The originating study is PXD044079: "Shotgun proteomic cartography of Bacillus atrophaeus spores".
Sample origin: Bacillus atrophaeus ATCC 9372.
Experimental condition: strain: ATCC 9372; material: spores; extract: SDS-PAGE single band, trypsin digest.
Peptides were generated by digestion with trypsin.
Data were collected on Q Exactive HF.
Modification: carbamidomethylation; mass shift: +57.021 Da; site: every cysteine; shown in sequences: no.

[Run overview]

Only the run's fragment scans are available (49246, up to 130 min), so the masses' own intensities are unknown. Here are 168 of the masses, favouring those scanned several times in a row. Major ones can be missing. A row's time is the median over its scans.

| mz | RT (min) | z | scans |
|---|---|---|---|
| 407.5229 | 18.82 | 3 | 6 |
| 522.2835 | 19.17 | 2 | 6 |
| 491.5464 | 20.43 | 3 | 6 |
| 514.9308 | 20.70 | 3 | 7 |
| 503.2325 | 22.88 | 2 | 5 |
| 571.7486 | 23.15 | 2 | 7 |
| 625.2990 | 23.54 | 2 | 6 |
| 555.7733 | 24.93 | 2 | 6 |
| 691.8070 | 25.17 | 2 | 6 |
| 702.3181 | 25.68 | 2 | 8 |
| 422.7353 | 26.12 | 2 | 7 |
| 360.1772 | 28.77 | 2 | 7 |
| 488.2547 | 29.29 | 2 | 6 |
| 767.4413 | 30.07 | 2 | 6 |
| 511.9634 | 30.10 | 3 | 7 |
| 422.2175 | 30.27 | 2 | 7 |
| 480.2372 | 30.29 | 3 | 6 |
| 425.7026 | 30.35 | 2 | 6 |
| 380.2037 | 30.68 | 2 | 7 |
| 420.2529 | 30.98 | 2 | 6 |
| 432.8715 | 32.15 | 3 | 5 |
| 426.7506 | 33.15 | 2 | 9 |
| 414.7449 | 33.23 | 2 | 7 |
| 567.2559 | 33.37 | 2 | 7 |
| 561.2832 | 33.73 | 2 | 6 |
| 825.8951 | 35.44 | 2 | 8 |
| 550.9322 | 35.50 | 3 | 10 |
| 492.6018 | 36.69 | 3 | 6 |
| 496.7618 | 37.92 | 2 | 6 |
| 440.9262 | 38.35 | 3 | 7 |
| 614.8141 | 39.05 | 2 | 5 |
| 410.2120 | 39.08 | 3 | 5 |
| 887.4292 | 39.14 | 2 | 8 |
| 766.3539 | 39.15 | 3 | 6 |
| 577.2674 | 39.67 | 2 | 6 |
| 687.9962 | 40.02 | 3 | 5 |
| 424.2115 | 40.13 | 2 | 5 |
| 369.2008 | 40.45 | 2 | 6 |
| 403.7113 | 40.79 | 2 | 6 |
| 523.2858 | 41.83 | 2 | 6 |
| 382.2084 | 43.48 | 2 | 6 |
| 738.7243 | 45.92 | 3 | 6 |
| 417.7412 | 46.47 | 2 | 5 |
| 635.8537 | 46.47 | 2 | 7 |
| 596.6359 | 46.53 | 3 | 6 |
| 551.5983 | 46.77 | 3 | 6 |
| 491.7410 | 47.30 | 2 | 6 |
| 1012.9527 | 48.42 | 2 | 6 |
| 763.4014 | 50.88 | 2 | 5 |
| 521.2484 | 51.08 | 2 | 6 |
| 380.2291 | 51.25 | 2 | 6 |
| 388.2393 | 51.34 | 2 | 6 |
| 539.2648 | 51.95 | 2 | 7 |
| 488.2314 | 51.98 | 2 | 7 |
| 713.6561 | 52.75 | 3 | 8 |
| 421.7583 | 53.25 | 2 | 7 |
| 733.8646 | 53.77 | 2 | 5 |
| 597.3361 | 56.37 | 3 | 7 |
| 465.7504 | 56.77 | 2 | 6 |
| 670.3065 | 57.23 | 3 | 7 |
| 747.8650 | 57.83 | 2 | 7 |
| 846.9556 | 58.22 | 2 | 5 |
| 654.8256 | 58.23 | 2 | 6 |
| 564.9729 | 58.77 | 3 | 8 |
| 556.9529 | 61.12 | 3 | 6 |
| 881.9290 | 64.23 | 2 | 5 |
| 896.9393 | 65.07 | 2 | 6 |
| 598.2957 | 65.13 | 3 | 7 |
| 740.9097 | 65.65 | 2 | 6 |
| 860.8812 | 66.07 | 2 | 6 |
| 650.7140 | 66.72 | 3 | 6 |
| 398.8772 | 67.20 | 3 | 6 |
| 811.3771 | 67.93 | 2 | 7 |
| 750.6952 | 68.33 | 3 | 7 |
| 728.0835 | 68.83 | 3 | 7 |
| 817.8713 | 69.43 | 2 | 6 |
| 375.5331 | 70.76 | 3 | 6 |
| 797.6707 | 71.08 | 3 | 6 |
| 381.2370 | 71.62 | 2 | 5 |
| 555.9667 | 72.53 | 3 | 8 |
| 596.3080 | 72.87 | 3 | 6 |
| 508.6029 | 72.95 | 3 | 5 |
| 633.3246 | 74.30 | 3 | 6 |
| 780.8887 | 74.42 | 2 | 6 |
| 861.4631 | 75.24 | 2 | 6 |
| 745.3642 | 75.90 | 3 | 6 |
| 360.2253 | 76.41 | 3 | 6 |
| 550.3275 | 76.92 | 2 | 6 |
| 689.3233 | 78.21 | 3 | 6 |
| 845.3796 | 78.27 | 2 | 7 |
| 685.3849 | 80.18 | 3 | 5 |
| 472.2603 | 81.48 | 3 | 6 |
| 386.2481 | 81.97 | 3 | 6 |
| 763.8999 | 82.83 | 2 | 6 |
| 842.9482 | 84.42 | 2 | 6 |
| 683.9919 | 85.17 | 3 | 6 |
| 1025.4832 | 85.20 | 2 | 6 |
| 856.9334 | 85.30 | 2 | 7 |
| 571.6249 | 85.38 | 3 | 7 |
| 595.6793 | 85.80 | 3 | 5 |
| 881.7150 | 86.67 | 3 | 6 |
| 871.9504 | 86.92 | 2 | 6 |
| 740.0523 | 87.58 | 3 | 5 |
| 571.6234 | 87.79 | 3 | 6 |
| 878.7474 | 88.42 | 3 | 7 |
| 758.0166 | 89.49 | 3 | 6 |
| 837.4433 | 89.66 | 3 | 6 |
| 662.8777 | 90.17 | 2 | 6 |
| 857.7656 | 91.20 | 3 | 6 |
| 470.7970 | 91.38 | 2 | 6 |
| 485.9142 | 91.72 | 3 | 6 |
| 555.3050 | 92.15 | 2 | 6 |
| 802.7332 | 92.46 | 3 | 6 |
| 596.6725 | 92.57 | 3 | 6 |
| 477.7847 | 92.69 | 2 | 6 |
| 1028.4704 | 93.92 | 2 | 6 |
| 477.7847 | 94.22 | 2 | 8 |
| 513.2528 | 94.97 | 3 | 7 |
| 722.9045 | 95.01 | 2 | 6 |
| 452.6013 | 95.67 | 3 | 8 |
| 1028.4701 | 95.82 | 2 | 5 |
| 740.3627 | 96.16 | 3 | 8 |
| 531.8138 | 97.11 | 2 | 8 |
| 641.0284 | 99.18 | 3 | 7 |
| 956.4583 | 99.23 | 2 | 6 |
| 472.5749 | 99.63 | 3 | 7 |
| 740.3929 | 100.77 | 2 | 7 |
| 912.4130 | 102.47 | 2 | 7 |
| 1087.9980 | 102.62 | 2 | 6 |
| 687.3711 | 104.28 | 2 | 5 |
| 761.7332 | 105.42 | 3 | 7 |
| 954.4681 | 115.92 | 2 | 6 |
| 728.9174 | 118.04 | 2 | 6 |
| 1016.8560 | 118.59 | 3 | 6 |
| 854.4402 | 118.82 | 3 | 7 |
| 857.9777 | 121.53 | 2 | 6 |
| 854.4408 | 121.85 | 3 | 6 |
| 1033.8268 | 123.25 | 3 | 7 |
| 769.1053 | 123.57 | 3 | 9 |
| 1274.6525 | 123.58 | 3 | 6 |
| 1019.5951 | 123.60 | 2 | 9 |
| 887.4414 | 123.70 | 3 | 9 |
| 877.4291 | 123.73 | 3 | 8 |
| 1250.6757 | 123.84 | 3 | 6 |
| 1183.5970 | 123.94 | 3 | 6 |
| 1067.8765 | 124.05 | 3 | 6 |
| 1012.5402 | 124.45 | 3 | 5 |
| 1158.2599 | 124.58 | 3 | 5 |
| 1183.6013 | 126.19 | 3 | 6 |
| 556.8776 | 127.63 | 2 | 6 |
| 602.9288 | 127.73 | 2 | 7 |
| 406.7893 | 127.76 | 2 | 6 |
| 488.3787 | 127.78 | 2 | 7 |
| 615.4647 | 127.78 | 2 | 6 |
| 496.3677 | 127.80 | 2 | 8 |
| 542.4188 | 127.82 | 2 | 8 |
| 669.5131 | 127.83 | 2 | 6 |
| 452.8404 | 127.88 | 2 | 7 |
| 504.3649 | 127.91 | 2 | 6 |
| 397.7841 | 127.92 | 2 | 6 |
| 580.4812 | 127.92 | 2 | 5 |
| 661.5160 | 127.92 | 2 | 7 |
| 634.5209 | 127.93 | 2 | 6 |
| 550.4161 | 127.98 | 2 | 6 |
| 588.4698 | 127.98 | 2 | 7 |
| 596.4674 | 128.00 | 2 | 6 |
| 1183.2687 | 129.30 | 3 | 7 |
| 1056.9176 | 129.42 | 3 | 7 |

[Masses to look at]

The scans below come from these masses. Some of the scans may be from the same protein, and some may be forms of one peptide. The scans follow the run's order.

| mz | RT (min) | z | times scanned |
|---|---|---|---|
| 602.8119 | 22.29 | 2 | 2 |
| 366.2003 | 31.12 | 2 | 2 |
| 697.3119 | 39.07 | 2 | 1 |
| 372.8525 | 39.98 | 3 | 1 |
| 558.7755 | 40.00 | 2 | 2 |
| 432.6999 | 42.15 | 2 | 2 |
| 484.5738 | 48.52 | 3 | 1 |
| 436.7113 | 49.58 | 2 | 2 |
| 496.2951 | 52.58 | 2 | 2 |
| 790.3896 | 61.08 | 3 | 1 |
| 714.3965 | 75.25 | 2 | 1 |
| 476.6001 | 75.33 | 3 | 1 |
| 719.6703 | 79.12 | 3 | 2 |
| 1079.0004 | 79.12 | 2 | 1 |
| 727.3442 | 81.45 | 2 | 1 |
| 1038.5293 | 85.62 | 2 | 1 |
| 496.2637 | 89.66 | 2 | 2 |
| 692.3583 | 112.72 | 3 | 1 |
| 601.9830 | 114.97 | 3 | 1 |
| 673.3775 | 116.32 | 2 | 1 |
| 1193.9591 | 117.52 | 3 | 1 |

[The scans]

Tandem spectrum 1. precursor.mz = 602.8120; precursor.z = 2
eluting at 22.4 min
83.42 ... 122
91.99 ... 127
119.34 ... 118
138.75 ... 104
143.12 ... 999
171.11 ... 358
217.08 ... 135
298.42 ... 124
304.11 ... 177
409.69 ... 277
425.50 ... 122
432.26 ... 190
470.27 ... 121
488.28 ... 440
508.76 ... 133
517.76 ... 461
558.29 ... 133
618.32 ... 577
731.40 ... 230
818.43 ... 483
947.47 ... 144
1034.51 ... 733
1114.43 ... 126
Shortlist:
#1 AVSESLGEERK (0.99)
Protein: Adenylosuccinate lyase (BATR1942_00745, A0ABM5LTJ1)
Matched peaks: 432.26 is y_3; 618.32 is y_5; 731.40 is y_6; 818.43 is y_7; 947.47 is y_8; 1034.51 is y_9; 517.76 is y_9 2+; 171.11 is b_2; 508.76 is y_9-H2O 2+; 558.29 is y_10-H2O 2+; 143.12 is a_2; 217.08 is int. SE; 304.11 is int. SES

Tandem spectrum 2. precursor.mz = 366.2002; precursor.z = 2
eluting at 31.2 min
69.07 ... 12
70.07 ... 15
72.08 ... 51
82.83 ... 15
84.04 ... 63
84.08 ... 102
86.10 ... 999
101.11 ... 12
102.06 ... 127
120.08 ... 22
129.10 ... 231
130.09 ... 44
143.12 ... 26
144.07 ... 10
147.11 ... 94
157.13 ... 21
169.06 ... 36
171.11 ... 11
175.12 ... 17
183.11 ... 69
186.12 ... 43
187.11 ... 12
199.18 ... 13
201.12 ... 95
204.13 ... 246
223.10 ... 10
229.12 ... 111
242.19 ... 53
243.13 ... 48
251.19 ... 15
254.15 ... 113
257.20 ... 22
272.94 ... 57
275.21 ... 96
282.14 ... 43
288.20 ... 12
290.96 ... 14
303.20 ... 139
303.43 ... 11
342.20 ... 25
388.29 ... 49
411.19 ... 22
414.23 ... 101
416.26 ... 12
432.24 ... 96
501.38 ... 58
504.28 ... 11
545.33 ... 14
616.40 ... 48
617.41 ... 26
Shortlist:
#1 EGIEVGK (0.99)
Protein: Adenylosuccinate lyase (BATR1942_00745, A0ABM5LTJ1)
Matched peaks: 147.11 is y_1; 204.13 is y_2; 303.20 is y_3; 432.24 is y_4; 545.33 is y_5; 129.10 is y_1-H2O; 130.09 is y_1-NH3; 186.12 is y_2-H2O; 187.11 is y_2-NH3; 414.23 is y_4-H2O; 169.06 is b_2-H2O; 282.14 is b_3-H2O; 411.19 is b_4-H2O; 102.06 is a_1; 143.12 is int. GI-CO; 171.11 is int. GI; 201.12 is int. EV-CO; 229.12 is int. EV; 243.13 is int. IE; 342.20 is int. IEV; 72.08 is immonium V; 84.04 is immonium E-H2O; 84.08 is immonium K-NH3; 86.10 is immonium L/I; 101.11 is immonium K

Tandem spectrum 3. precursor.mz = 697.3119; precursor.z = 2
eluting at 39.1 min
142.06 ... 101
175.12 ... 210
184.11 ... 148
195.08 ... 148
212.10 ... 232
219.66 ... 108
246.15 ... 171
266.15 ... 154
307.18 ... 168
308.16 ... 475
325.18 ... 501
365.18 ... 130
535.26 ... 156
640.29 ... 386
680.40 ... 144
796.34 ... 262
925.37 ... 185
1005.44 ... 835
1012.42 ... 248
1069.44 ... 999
Shortlist:
#1 NPIGSENM(+15.99)TGMAR (0.98)
Protein: Adenylosuccinate lyase (BATR1942_00745, A0ABM5LTJ1)
Matched peaks: 175.12 is y_1; 246.15 is y_2; 535.26 is y_5; 796.34 is y_7; 925.37 is y_8; 1012.42 is y_9; 1069.44 is y_10; 640.29 is y_12 2+; 212.10 is b_2; 325.18 is b_3; 1005.44 is y_10-CH4SO; 195.08 is b_2-NH3; 307.18 is b_3-H2O; 308.16 is b_3-NH3; 365.18 is b_4-NH3; 184.11 is a_2

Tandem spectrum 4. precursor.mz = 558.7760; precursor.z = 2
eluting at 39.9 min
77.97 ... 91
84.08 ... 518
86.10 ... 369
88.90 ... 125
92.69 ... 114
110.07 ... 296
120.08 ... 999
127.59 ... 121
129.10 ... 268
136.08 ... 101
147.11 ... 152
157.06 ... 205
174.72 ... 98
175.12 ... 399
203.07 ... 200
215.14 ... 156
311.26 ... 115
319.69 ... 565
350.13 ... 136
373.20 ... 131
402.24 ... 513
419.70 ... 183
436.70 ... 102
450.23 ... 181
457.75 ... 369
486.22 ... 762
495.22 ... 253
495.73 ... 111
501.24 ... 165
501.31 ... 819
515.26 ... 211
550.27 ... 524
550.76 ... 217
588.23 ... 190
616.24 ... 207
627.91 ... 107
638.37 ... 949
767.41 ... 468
Shortlist:
#1 SDFEHVQVR (0.99)
Protein: DNA ligase (ATP) (ligD, A0ABM5LVD2)
Matched peaks: 175.12 is y_1; 402.24 is y_3; 501.31 is y_4; 638.37 is y_5; 319.69 is y_5 2+; 767.41 is y_6; 457.75 is y_7 2+; 515.26 is y_8 2+; 203.07 is b_2; 350.13 is b_3; 616.24 is b_5; 550.27 is parent-NH3 2+; 110.07 is immonium H; 120.08 is immonium F

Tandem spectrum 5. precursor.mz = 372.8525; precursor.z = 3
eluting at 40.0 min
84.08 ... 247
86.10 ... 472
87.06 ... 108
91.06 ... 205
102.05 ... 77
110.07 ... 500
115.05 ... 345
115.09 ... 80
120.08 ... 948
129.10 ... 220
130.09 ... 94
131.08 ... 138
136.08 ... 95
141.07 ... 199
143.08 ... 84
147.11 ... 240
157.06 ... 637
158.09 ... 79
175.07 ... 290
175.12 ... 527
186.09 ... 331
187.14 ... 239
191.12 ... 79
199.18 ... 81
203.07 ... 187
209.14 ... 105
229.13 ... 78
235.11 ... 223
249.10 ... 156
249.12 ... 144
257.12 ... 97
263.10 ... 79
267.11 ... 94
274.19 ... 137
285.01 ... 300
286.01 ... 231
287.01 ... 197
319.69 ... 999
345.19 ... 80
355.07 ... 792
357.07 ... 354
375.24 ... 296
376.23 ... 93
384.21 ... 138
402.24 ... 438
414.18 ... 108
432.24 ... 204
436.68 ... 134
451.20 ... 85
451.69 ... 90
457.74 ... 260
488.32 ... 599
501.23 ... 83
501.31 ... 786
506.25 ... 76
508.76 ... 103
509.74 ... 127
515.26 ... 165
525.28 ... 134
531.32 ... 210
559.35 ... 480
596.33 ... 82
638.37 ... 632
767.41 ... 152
The same neutral mass as scan 4, at another charge and at about the same time. The peaks in common include scan 4's y_1, y_3, y_4, y_5, y_5 2+, y_6, y_7 2+ and y_8 2+.
Shortlist:
#1 SDFEHVQVR (0.99)
Protein: DNA ligase (ATP) (ligD, A0ABM5LVD2)
Matched peaks: 175.12 is y_1; 274.19 is y_2; 402.24 is y_3; 501.31 is y_4; 638.37 is y_5; 319.69 is y_5 2+; 767.41 is y_6; 384.21 is y_6 2+; 457.74 is y_7 2+; 515.26 is y_8 2+; 203.07 is b_2; 158.09 is y_1-NH3; 506.25 is y_8-H2O 2+; 175.07 is a_2; 414.18 is int. FEH; 102.05 is immonium E; 110.07 is immonium H; 120.08 is immonium F
Further peaks fit a co-eluting peptide: GGAALSIR, charge 2, m/z 372.72; its peaks: 115.05 is b_2; 186.09 is b_3; 257.12 is b_4; 488.32 is y_4; 559.35 is y_5

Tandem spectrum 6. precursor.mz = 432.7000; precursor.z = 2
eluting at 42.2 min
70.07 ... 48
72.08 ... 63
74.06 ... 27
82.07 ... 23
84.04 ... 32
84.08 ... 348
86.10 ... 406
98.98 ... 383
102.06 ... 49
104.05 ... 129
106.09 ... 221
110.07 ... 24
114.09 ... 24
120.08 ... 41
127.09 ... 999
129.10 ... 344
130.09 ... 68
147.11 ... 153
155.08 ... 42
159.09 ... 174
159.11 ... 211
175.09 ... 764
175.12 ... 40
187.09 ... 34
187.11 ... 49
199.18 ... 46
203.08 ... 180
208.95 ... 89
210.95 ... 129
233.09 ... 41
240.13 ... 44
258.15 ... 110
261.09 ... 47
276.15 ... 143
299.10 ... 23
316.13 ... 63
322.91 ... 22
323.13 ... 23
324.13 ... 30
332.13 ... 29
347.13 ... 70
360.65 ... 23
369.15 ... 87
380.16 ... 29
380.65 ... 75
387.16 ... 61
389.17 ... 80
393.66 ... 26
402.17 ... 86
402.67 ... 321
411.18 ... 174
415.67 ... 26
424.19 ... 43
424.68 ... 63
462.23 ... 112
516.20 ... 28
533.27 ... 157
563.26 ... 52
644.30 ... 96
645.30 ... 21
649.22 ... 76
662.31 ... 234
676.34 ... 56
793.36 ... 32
Shortlist:
#1 AMEAWEK (0.99)
Protein: Adenylosuccinate lyase (BATR1942_00745, A0ABM5LTJ1)
Matched peaks: 147.11 is y_1; 276.15 is y_2; 462.23 is y_3; 533.27 is y_4; 662.31 is y_5; 793.36 is y_6; 203.08 is b_2; 332.13 is b_3; 129.10 is y_1-H2O; 130.09 is y_1-NH3; 258.15 is y_2-H2O; 644.30 is y_5-H2O; 175.09 is a_2; 424.19 is parent-NH3 2+; 369.15 is int. EAW-H2O; 387.16 is int. EAW; 84.04 is immonium E-H2O; 84.08 is immonium K-NH3; 102.06 is immonium E; 104.05 is immonium M; 159.09 is immonium W

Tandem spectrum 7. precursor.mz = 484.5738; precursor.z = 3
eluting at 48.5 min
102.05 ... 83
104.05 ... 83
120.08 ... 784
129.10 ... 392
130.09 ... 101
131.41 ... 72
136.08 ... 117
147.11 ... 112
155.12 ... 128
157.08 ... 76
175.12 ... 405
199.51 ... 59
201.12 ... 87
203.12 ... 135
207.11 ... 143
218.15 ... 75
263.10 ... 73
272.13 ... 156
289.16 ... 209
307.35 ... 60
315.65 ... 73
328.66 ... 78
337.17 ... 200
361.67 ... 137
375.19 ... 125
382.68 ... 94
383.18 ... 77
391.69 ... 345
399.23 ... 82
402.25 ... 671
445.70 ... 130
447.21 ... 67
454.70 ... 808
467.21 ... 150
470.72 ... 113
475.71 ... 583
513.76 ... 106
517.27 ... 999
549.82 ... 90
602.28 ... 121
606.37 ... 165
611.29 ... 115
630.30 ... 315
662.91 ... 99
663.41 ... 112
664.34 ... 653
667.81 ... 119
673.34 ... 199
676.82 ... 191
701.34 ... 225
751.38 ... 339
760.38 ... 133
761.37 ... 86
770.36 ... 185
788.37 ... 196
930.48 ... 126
Shortlist:
#1 VMRENASFDINR (0.99)
Protein: Adenylosuccinate lyase (BATR1942_00745, A0ABM5LTJ1)
Matched peaks: 175.12 is y_1; 289.16 is y_2; 402.25 is y_3; 517.27 is y_4; 664.34 is y_5; 751.38 is y_6; 611.29 is y_10 2+; 676.82 is y_11 2+; 630.30 is b_5; 315.65 is b_5 2+; 701.34 is b_6; 788.37 is b_7; 272.13 is y_2-NH3; 667.81 is y_11-H2O 2+; 770.36 is b_7-H2O; 203.12 is a_2; 673.34 is a_6; 760.38 is a_7; 102.05 is immonium E; 104.05 is immonium M; 120.08 is immonium F

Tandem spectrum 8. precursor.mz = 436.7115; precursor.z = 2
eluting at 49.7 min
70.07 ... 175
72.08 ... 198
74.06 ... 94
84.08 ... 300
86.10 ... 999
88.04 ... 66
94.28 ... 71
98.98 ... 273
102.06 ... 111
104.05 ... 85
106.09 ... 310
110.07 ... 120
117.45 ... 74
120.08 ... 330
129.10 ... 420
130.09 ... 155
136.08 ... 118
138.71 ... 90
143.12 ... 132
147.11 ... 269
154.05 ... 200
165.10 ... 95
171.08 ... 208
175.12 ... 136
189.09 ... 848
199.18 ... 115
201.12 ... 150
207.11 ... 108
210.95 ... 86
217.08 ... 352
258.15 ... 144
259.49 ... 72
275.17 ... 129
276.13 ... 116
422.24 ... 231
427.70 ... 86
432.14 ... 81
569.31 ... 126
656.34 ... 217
Shortlist:
#1 SESFFQK (0.99)
Protein: DNA ligase (ATP) (ligD, A0ABM5LVD2)
Matched peaks: 147.11 is y_1; 275.17 is y_2; 422.24 is y_3; 569.31 is y_4; 656.34 is y_5; 217.08 is b_2; 129.10 is y_1-H2O; 130.09 is y_1-NH3; 258.15 is y_2-NH3; 189.09 is a_2; 427.70 is parent-H2O 2+; 84.08 is immonium K-NH3; 102.06 is immonium E; 120.08 is immonium F

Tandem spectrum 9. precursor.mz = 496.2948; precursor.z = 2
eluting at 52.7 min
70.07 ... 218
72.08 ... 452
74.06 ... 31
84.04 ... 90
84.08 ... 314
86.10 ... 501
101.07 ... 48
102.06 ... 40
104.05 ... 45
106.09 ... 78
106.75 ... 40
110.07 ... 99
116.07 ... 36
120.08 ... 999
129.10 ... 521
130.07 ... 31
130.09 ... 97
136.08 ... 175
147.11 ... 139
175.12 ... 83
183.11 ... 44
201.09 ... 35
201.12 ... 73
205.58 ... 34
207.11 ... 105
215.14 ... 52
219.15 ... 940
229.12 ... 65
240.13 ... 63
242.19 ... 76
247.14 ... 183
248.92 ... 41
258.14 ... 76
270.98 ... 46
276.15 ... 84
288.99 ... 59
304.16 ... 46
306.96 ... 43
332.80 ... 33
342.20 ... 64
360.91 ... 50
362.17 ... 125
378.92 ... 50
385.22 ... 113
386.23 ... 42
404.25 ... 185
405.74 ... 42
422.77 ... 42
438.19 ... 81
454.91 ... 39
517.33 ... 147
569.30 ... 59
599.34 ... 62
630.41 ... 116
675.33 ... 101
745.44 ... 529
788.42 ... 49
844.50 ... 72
Shortlist:
#1 FVDIIKEK (0.99)
Protein: Adenylosuccinate lyase (BATR1942_00745, A0ABM5LTJ1)
Matched peaks: 147.11 is y_1; 276.15 is y_2; 404.25 is y_3; 517.33 is y_4; 630.41 is y_5; 745.44 is y_6; 844.50 is y_7; 422.77 is y_7 2+; 247.14 is b_2; 362.17 is b_3; 129.10 is y_1-H2O; 130.09 is y_1-NH3; 258.14 is y_2-H2O; 219.15 is a_2; 201.12 is int. DI-CO; 229.12 is int. DI; 242.19 is int. IK; 342.20 is int. DII; 72.08 is immonium V; 84.04 is immonium E-H2O; 84.08 is immonium K-NH3; 86.10 is immonium L/I; 120.08 is immonium F

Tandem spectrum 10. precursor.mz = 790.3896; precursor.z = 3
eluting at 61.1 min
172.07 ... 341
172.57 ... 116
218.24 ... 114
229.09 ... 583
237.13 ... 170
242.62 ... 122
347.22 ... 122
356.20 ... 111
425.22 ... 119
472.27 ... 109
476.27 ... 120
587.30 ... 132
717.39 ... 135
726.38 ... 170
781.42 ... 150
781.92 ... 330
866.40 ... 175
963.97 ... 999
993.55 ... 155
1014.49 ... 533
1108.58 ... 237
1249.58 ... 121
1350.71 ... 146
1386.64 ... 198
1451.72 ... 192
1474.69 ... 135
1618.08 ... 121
Shortlist:
#1 NGGITPVASVSHGMSDEEKNAIR (0.90)
Protein: DNA ligase (ATP) (ligD, A0ABM5LVD2)
Matched peaks: 1249.58 is y_11; 1386.64 is y_12; 963.97 is y_18 2+; 1014.49 is y_19 2+; 172.07 is b_2; 229.09 is b_3; 425.22 is b_5-H2O

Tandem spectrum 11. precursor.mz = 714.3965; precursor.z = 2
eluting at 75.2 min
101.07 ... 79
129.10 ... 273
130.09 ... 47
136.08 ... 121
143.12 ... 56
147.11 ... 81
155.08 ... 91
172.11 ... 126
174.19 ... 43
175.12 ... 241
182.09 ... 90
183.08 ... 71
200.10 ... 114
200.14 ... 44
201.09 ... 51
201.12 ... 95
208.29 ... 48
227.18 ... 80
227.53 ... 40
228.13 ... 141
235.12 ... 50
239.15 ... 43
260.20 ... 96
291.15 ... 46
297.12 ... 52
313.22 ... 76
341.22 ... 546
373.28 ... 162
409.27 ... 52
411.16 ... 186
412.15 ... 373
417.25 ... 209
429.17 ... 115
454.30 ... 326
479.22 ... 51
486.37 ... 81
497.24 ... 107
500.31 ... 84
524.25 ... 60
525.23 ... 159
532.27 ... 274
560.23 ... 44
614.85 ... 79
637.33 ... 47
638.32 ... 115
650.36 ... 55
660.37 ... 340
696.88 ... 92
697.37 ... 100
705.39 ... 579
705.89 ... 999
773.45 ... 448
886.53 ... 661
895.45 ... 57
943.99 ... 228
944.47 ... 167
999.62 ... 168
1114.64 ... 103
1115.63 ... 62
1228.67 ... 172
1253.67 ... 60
Shortlist:
#1 QANDILLKDIER (0.99)
Protein: Adenylosuccinate lyase (BATR1942_00745, A0ABM5LTJ1)
Matched peaks: 175.12 is y_1; 417.25 is y_3; 532.27 is y_4; 660.37 is y_5; 773.45 is y_6; 886.53 is y_7; 999.62 is y_8; 500.31 is y_8 2+; 1114.64 is y_9; 614.85 is y_10 2+; 650.36 is y_11 2+; 200.10 is b_2; 429.17 is b_4; 1253.67 is b_11; 182.09 is b_2-H2O; 183.08 is b_2-NH3; 297.12 is b_3-NH3; 411.16 is b_4-H2O; 412.15 is b_4-NH3; 524.25 is b_5-H2O; 525.23 is b_5-NH3; 637.33 is b_6-H2O; 638.32 is b_6-NH3; 101.07 is a_1; 172.11 is a_2; 705.39 is parent-H2O 2+; 705.89 is parent-NH3 2+; 227.18 is int. IL

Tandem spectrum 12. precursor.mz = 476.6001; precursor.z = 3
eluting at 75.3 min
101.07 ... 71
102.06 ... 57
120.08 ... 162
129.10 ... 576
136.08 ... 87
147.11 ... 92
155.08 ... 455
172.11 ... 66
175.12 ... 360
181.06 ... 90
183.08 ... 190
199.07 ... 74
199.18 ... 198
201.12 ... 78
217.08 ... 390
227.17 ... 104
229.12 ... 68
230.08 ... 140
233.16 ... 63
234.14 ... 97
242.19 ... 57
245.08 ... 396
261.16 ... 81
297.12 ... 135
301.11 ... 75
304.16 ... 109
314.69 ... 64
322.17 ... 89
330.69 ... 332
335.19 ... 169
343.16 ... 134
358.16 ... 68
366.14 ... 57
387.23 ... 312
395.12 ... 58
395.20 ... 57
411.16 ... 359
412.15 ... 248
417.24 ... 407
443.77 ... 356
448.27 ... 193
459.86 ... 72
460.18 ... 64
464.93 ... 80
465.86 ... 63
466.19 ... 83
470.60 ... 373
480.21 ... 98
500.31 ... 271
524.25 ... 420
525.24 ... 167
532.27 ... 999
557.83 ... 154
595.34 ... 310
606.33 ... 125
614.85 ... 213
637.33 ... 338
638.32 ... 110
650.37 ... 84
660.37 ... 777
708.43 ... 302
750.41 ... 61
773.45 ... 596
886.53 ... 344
Same neutral mass as scan 11, in a different charge state and at about the same time. The peaks in common include scan 11's y_3, y_4, y_5, y_6, y_7, y_8 2+, y_10 2+ and y_11 2+.
Shortlist:
#1 QANDILLKDIER (0.99)
Protein: Adenylosuccinate lyase (BATR1942_00745, A0ABM5LTJ1)
Matched peaks: 175.12 is y_1; 304.16 is y_2; 417.24 is y_3; 532.27 is y_4; 660.37 is y_5; 330.69 is y_5 2+; 773.45 is y_6; 387.23 is y_6 2+; 886.53 is y_7; 443.77 is y_7 2+; 500.31 is y_8 2+; 557.83 is y_9 2+; 614.85 is y_10 2+; 650.37 is y_11 2+; 322.17 is y_5-NH3 2+; 606.33 is y_10-NH3 2+; 183.08 is b_2-NH3; 297.12 is b_3-NH3; 411.16 is b_4-H2O; 412.15 is b_4-NH3; 524.25 is b_5-H2O; 637.33 is b_6-H2O; 750.41 is b_7-H2O; 101.07 is a_1; 172.11 is a_2; 470.60 is parent-H2O 3+; 199.18 is int. IL-CO; 201.12 is int. DI-CO; 227.17 is int. IL; 229.12 is int. DI; 230.08 is int. ND; 242.19 is int. LK; 301.11 is int. AND; 343.16 is int. NDI; 102.06 is immonium E
Further peaks fit a co-eluting peptide: DELFITSK, charge 2, m/z 476.75; its peaks: 147.11 is y_1; 234.14 is y_2; 245.08 is b_2; 335.19 is y_3; 358.16 is b_3; 448.27 is y_4; 595.34 is y_5; 708.43 is y_6

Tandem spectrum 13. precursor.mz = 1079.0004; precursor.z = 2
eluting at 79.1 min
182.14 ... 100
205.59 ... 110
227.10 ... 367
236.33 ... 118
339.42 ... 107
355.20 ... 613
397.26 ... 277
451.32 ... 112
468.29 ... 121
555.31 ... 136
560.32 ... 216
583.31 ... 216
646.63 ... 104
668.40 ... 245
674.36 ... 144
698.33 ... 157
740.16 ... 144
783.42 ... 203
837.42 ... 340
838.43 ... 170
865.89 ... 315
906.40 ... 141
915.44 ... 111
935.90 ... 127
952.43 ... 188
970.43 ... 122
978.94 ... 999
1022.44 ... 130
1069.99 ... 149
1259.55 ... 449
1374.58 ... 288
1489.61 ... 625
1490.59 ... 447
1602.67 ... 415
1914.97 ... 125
Shortlist:
#1 LSPEKIDDCFDYNYHLK (0.99)
Protein: Adenylosuccinate lyase (BATR1942_00745, A0ABM5LTJ1)
Matched peaks: 397.26 is y_3; 560.32 is y_4; 674.36 is y_5; 837.42 is y_6; 1259.55 is y_9; 1374.58 is y_10; 1489.61 is y_11; 1602.67 is y_12; 865.89 is y_13 2+; 978.94 is y_15 2+; 1022.44 is y_16 2+; 555.31 is b_5; 668.40 is b_6; 783.42 is b_7; 970.43 is y_15-NH3 2+; 1069.99 is parent-H2O 2+; 227.10 is int. PE; 355.20 is int. PEK; 583.31 is int. PEKID; 698.33 is int. PEKIDD

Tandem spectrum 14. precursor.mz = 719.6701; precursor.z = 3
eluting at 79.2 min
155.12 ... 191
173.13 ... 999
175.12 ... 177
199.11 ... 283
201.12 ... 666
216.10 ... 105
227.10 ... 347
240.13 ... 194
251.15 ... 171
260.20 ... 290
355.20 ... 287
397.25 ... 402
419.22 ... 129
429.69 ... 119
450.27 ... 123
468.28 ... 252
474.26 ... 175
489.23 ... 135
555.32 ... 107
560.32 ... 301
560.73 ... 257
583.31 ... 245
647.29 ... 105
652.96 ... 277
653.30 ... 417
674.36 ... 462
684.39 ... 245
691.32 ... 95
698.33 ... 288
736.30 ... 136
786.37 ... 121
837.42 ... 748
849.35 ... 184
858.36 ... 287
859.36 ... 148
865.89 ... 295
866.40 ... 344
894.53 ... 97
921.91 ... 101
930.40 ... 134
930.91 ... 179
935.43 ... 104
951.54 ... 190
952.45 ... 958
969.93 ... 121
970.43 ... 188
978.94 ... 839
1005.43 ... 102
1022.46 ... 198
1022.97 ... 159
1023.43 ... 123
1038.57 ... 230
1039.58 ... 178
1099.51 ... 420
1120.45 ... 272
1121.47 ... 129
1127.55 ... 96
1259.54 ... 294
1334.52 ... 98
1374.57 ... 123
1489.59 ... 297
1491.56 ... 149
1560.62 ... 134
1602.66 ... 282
The same neutral mass as scan 13, at another charge and at about the same time. The peaks in common include that scan's y_6, y_9, y_10, y_11, y_12, y_13 2+, y_15 2+ and y_16 2+.
Shortlist:
#1 LSPEKIDDCFDYNYHLK (0.99)
Protein: Adenylosuccinate lyase (BATR1942_00745, A0ABM5LTJ1)
Matched peaks: 260.20 is y_2; 397.25 is y_3; 560.32 is y_4; 674.36 is y_5; 837.42 is y_6; 419.22 is y_6 2+; 952.45 is y_7; 1099.51 is y_8; 1259.54 is y_9; 1374.57 is y_10; 1489.59 is y_11; 1602.66 is y_12; 865.89 is y_13 2+; 930.40 is y_14 2+; 978.94 is y_15 2+; 652.96 is y_15 3+; 1022.46 is y_16 2+; 201.12 is b_2; 555.32 is b_5; 935.43 is y_7-NH3; 736.30 is y_11-H2O 2+; 921.91 is y_14-NH3 2+; 969.93 is y_15-H2O 2+; 970.43 is y_15-NH3 2+; 173.13 is a_2; 199.11 is int. PE-CO; 227.10 is int. PE; 251.15 is int. HL; 355.20 is int. PEK; 468.28 is int. PEKI; 583.31 is int. PEKID; 698.33 is int. PEKIDD; 653.30 is y_15 3+ isotope; 866.40 is y_13 2+ isotope
Further peaks fit a co-eluting peptide: SGASVSGPIPLPTEK, charge 2, m/z 720.39; its peaks: 216.10 is b_3; 489.23 is b_6; 684.39 is y_6; 951.54 is y_9

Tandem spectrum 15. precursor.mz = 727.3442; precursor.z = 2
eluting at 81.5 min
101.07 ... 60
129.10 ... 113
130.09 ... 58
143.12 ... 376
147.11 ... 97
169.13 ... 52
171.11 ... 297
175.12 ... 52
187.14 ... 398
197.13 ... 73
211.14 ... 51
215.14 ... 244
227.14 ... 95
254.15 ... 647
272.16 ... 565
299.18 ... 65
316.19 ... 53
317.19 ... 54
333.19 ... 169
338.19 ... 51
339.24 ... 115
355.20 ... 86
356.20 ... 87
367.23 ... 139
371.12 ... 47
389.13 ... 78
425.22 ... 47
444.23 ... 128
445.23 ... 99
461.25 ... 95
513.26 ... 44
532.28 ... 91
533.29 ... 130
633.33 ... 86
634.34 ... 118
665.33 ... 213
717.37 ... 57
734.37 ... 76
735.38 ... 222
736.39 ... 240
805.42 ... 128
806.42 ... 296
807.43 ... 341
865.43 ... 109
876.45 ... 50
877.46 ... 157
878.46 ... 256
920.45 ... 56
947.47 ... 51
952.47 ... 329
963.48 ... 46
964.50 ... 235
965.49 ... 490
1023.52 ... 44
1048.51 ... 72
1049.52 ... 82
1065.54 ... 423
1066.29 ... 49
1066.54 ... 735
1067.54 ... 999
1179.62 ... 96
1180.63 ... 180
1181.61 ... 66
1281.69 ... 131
Shortlist:
#1 DGTDISSLPYTER (0.90)
Protein: DNA ligase (ATP) (ligD, A0ABM5LVD2)
Matched peaks: 175.12 is y_1; 665.33 is y_5; 865.43 is y_7; 952.47 is y_8; 1065.54 is y_9; 533.29 is y_9 2+; 389.13 is b_4; 1048.51 is y_9-NH3; 371.12 is b_4-H2O; 1049.52 is y_9-NH3 isotope

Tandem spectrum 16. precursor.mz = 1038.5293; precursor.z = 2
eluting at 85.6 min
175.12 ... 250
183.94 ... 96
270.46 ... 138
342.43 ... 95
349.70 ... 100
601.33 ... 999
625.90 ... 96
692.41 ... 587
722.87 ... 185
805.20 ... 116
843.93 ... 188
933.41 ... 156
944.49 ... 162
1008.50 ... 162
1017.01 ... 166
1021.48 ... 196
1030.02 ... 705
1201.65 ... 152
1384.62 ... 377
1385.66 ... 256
Shortlist:
#1 IFEIEQDTRHDVVAFTR (0.90)
Protein: Adenylosuccinate lyase (BATR1942_00745, A0ABM5LTJ1)
Matched peaks: 175.12 is y_1; 692.41 is y_6; 944.49 is y_8; 1201.65 is y_10; 601.33 is y_10 2+; 722.87 is y_12 2+; 843.93 is y_14 2+; 1384.62 is b_11; 1030.02 is parent-NH3 2+

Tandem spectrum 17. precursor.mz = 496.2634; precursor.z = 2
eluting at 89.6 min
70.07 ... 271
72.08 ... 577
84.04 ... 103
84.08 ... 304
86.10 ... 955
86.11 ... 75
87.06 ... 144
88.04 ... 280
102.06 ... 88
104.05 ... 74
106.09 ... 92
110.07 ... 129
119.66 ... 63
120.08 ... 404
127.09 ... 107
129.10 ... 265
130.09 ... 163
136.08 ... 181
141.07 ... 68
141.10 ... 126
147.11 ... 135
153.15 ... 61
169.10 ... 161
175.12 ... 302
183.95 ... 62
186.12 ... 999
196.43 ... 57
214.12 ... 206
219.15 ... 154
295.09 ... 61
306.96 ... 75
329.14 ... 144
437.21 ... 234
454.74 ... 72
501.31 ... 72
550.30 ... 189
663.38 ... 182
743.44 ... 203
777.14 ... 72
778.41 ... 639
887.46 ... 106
Shortlist:
#1 NVDLIFDR (0.99)
Protein: Adenylosuccinate lyase (BATR1942_00745, A0ABM5LTJ1)
Matched peaks: 175.12 is y_1; 437.21 is y_3; 550.30 is y_4; 663.38 is y_5; 778.41 is y_6; 214.12 is b_2; 329.14 is b_3; 87.06 is a_1; 186.12 is a_2; 72.08 is immonium V; 86.10 is immonium L/I; 88.04 is immonium D; 120.08 is immonium F

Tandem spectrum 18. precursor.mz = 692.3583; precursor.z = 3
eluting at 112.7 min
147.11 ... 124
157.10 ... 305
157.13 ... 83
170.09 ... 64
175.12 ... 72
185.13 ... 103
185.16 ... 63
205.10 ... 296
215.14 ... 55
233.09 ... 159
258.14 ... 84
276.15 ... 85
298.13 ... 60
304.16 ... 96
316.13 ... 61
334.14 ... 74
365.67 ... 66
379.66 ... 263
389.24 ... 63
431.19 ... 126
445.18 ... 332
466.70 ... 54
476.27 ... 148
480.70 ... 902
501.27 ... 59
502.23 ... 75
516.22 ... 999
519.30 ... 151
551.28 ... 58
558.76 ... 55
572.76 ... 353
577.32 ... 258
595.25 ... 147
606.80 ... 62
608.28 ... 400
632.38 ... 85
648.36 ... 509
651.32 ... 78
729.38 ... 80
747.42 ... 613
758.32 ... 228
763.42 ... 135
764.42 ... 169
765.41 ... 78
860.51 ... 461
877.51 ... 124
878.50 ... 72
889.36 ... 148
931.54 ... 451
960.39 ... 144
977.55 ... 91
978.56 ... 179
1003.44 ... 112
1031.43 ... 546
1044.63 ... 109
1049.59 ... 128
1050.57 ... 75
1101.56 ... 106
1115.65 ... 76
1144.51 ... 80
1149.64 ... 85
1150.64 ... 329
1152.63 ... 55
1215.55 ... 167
Shortlist:
#1 DRHADYMAALALVATSIEK (0.99)
Protein: Adenylosuccinate lyase (BATR1942_00745, A0ABM5LTJ1)
Matched peaks: 147.11 is y_1; 276.15 is y_2; 389.24 is y_3; 476.27 is y_4; 577.32 is y_5; 648.36 is y_6; 747.42 is y_7; 860.51 is y_8; 931.54 is y_9; 1044.63 is y_10; 1115.65 is y_11; 205.10 is b_3 2+; 595.25 is b_5; 298.13 is b_5 2+; 758.32 is b_6; 379.66 is b_6 2+; 889.36 is b_7; 445.18 is b_7 2+; 960.39 is b_8; 480.70 is b_8 2+; 1031.43 is b_9; 516.22 is b_9 2+; 1144.51 is b_10; 572.76 is b_10 2+; 1215.55 is b_11; 608.28 is b_11 2+; 258.14 is y_2-H2O; 1003.44 is a_9; 157.13 is int. AL-CO; 185.13 is int. AL

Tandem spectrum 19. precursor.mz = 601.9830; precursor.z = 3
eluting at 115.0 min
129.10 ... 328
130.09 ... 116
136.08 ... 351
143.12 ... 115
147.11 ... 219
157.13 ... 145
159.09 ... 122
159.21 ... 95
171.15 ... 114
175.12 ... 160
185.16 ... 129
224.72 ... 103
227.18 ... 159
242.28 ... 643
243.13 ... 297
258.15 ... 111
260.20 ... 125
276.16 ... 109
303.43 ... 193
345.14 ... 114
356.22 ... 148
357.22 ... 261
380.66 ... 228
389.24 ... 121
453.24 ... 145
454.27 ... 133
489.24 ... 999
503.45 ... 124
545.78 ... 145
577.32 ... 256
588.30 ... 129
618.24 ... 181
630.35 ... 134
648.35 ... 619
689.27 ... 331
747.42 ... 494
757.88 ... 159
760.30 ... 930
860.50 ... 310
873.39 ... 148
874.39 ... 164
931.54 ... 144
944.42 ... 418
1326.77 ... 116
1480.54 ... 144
Against scan 18, this peptide measures about 271.13 Da lighter. The peaks in common include scan 18's y_1, y_2, y_3, y_5, y_6, y_7, y_8 and y_9. Moved by the same mass, divided by the ion's charge: that scan's b_7 to 618.24 (b_5 here), b_8 to 689.27 (b_6 here), b_8 2+ to 345.14 (b_6 2+ here), b_9 to 760.30 (b_7 here), b_9 2+ to 380.66 (b_7 2+ here).
Shortlist:
#1 HADYMAALALVATSIEK (0.99)
Protein: Adenylosuccinate lyase (BATR1942_00745, A0ABM5LTJ1)
Matched peaks: 147.11 is y_1; 276.16 is y_2; 389.24 is y_3; 577.32 is y_5; 648.35 is y_6; 747.42 is y_7; 860.50 is y_8; 931.54 is y_9; 618.24 is b_5; 689.27 is b_6; 345.14 is b_6 2+; 760.30 is b_7; 380.66 is b_7 2+; 873.39 is b_8; 944.42 is b_9; 129.10 is y_1-H2O; 130.09 is y_1-NH3; 258.15 is y_2-H2O; 630.35 is y_6-H2O; 243.13 is int. IE; 136.08 is immonium Y; 874.39 is b_8 isotope

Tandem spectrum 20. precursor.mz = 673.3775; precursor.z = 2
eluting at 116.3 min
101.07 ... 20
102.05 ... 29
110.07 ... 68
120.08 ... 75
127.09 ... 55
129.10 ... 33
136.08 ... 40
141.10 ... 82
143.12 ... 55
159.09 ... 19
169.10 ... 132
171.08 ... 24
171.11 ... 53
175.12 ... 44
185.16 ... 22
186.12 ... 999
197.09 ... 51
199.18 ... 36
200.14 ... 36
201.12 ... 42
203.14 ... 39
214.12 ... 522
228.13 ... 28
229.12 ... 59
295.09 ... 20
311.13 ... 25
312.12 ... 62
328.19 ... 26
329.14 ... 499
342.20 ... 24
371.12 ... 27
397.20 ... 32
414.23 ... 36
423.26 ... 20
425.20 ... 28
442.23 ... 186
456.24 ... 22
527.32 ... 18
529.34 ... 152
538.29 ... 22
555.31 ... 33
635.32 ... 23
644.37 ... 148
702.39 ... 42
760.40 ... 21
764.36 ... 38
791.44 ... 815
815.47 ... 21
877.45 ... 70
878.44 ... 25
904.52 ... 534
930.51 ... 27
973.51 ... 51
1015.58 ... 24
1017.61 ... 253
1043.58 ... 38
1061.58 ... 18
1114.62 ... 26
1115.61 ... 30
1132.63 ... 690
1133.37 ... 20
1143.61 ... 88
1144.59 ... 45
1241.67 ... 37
Compared with scan 17, the neutral mass is about 354.23 Da heavier. The peaks in common include that scan's b_2 and b_3. Moved by the same mass: scan 17's y_1 to 529.34 (y_5 here), y_3 to 791.44 (y_7 here), y_4 to 904.52 (y_8 here), y_5 to 1017.61 (y_9 here), y_6 to 1132.63 (y_10 here).
Shortlist:
#1 NVDLIFDRLGLA (0.99)
Protein: Adenylosuccinate lyase (BATR1942_00745, A0ABM5LTJ1)
Matched peaks: 203.14 is y_2; 529.34 is y_5; 644.37 is y_6; 791.44 is y_7; 904.52 is y_8; 1017.61 is y_9; 1132.63 is y_10; 214.12 is b_2; 329.14 is b_3; 442.23 is b_4; 555.31 is b_5; 973.51 is b_8; 1143.61 is b_10; 1114.62 is y_10-H2O; 1115.61 is y_10-NH3; 197.09 is b_2-NH3; 311.13 is b_3-H2O; 312.12 is b_3-NH3; 425.20 is b_4-NH3; 538.29 is b_5-NH3; 186.12 is a_2; 414.23 is a_4; 527.32 is a_5; 143.12 is int. LG-CO; 171.11 is int. LG; 201.12 is int. DL-CO; 229.12 is int. DL; 328.19 is int. VDL; 342.20 is int. DLI; 120.08 is immonium F

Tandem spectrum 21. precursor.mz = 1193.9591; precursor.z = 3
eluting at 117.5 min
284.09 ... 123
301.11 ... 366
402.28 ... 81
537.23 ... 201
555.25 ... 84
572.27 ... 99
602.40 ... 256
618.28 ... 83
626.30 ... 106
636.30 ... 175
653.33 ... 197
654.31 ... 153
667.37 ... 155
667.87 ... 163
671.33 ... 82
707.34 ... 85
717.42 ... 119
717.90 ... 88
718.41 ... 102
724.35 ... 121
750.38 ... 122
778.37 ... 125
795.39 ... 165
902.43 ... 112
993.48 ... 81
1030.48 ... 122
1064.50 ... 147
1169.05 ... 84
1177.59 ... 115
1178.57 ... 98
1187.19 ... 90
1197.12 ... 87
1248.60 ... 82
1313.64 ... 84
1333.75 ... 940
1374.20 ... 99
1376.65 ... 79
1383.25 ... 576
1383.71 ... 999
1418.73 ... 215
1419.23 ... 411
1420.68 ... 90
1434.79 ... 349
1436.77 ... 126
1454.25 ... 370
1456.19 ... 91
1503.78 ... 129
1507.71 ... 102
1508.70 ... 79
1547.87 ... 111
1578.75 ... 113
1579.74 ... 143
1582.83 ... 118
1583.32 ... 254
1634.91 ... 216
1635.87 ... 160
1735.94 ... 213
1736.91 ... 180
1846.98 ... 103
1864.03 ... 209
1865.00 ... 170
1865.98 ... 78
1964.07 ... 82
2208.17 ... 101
Shortlist:
#1 GNELGTVAAPLYWNEVQTSLTPASFTIDTVVKR picked at isotope +2 (0.75)
#2 GNELGTVAAPLYWNEVQ(+0.98)TSLTPASFTIDTVVKR picked at isotope +1 (0.10)
The 1 Da shift has two readings: isotope or deamidation.
Protein: DNA ligase (ATP) (ligD, A0ABM5LVD2)
Matched peaks, assuming the first: 402.28 is y_3; 602.40 is y_5; 717.42 is y_6; 1333.75 is y_12; 667.37 is y_12 2+; 1434.79 is y_13; 717.90 is y_13 2+; 1547.87 is y_14; 1634.91 is y_15; 1735.94 is y_16; 1864.03 is y_17; 1383.25 is y_24 2+; 1418.73 is y_25 2+; 1454.25 is y_26 2+; 1503.78 is y_27 2+; 1582.83 is y_29 2+; 301.11 is b_3; 572.27 is b_6; 671.33 is b_7; 1846.98 is y_17-NH3; 1374.20 is y_24-H2O 2+; 284.09 is b_3-NH3; 555.25 is b_6-NH3; 653.33 is b_7-H2O; 654.31 is b_7-NH3; 724.35 is b_8-H2O; 795.39 is b_9-H2O; 667.87 is y_12 2+ isotope; 718.41 is y_13 2+ isotope; 1419.23 is y_25 2+ isotope

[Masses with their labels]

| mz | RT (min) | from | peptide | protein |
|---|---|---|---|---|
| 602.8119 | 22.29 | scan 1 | AVSESLGEERK | Adenylosuccinate lyase (A0ABM5LTJ1) |
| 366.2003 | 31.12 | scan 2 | EGIEVGK | Adenylosuccinate lyase (A0ABM5LTJ1) |
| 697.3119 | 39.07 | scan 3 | NPIGSENM(+15.99)TGMAR | Adenylosuccinate lyase (A0ABM5LTJ1) |
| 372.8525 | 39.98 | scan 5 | SDFEHVQVR | ligD |
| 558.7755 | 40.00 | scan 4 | SDFEHVQVR | ligD |
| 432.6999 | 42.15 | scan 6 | AMEAWEK | Adenylosuccinate lyase (A0ABM5LTJ1) |
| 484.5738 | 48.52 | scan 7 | VMRENASFDINR | Adenylosuccinate lyase (A0ABM5LTJ1) |
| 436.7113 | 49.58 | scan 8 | SESFFQK | ligD |
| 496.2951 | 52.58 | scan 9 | FVDIIKEK | Adenylosuccinate lyase (A0ABM5LTJ1) |
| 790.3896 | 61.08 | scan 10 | NGGITPVASVSHGMSDEEKNAIR | ligD |
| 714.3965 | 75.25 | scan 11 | QANDILLKDIER | Adenylosuccinate lyase (A0ABM5LTJ1) |
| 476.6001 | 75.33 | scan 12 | QANDILLKDIER | Adenylosuccinate lyase (A0ABM5LTJ1) |
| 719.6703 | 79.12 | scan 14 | LSPEKIDDCFDYNYHLK | Adenylosuccinate lyase (A0ABM5LTJ1) |
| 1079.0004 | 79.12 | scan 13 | LSPEKIDDCFDYNYHLK | Adenylosuccinate lyase (A0ABM5LTJ1) |
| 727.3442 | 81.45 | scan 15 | DGTDISSLPYTER | ligD |
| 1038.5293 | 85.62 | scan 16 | IFEIEQDTRHDVVAFTR | Adenylosuccinate lyase (A0ABM5LTJ1) |
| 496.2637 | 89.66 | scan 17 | NVDLIFDR | Adenylosuccinate lyase (A0ABM5LTJ1) |
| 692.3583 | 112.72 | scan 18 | DRHADYMAALALVATSIEK | Adenylosuccinate lyase (A0ABM5LTJ1) |
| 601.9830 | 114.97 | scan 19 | HADYMAALALVATSIEK | Adenylosuccinate lyase (A0ABM5LTJ1) |
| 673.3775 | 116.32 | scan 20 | NVDLIFDRLGLA | Adenylosuccinate lyase (A0ABM5LTJ1) |
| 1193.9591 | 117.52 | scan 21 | GNELGTVAAPLYWNEVQTSLTPASFTIDTVVKR picked at isotope +2 (uncertain) | ligD |

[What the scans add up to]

- Scans 1, 2, 3, 6, 7, 9, 11, 12, 13, 14, 16, 17, 18, 19 and 20: 13 peptides of Adenylosuccinate lyase (BATR1942_00745, A0ABM5LTJ1). These scans cover residues 47-86, 108-127, 173-179, 217-235, 270-282, 379-385 and 403-431 of its 431 residues.
- Scans 4, 5, 8, 10, 15 and 21: 5 peptides of DNA ligase (ATP) (ligD, A0ABM5LVD2). These scans cover residues 84-92, 121-133, 230-252, 371-377 and 544-576 of its 607 residues.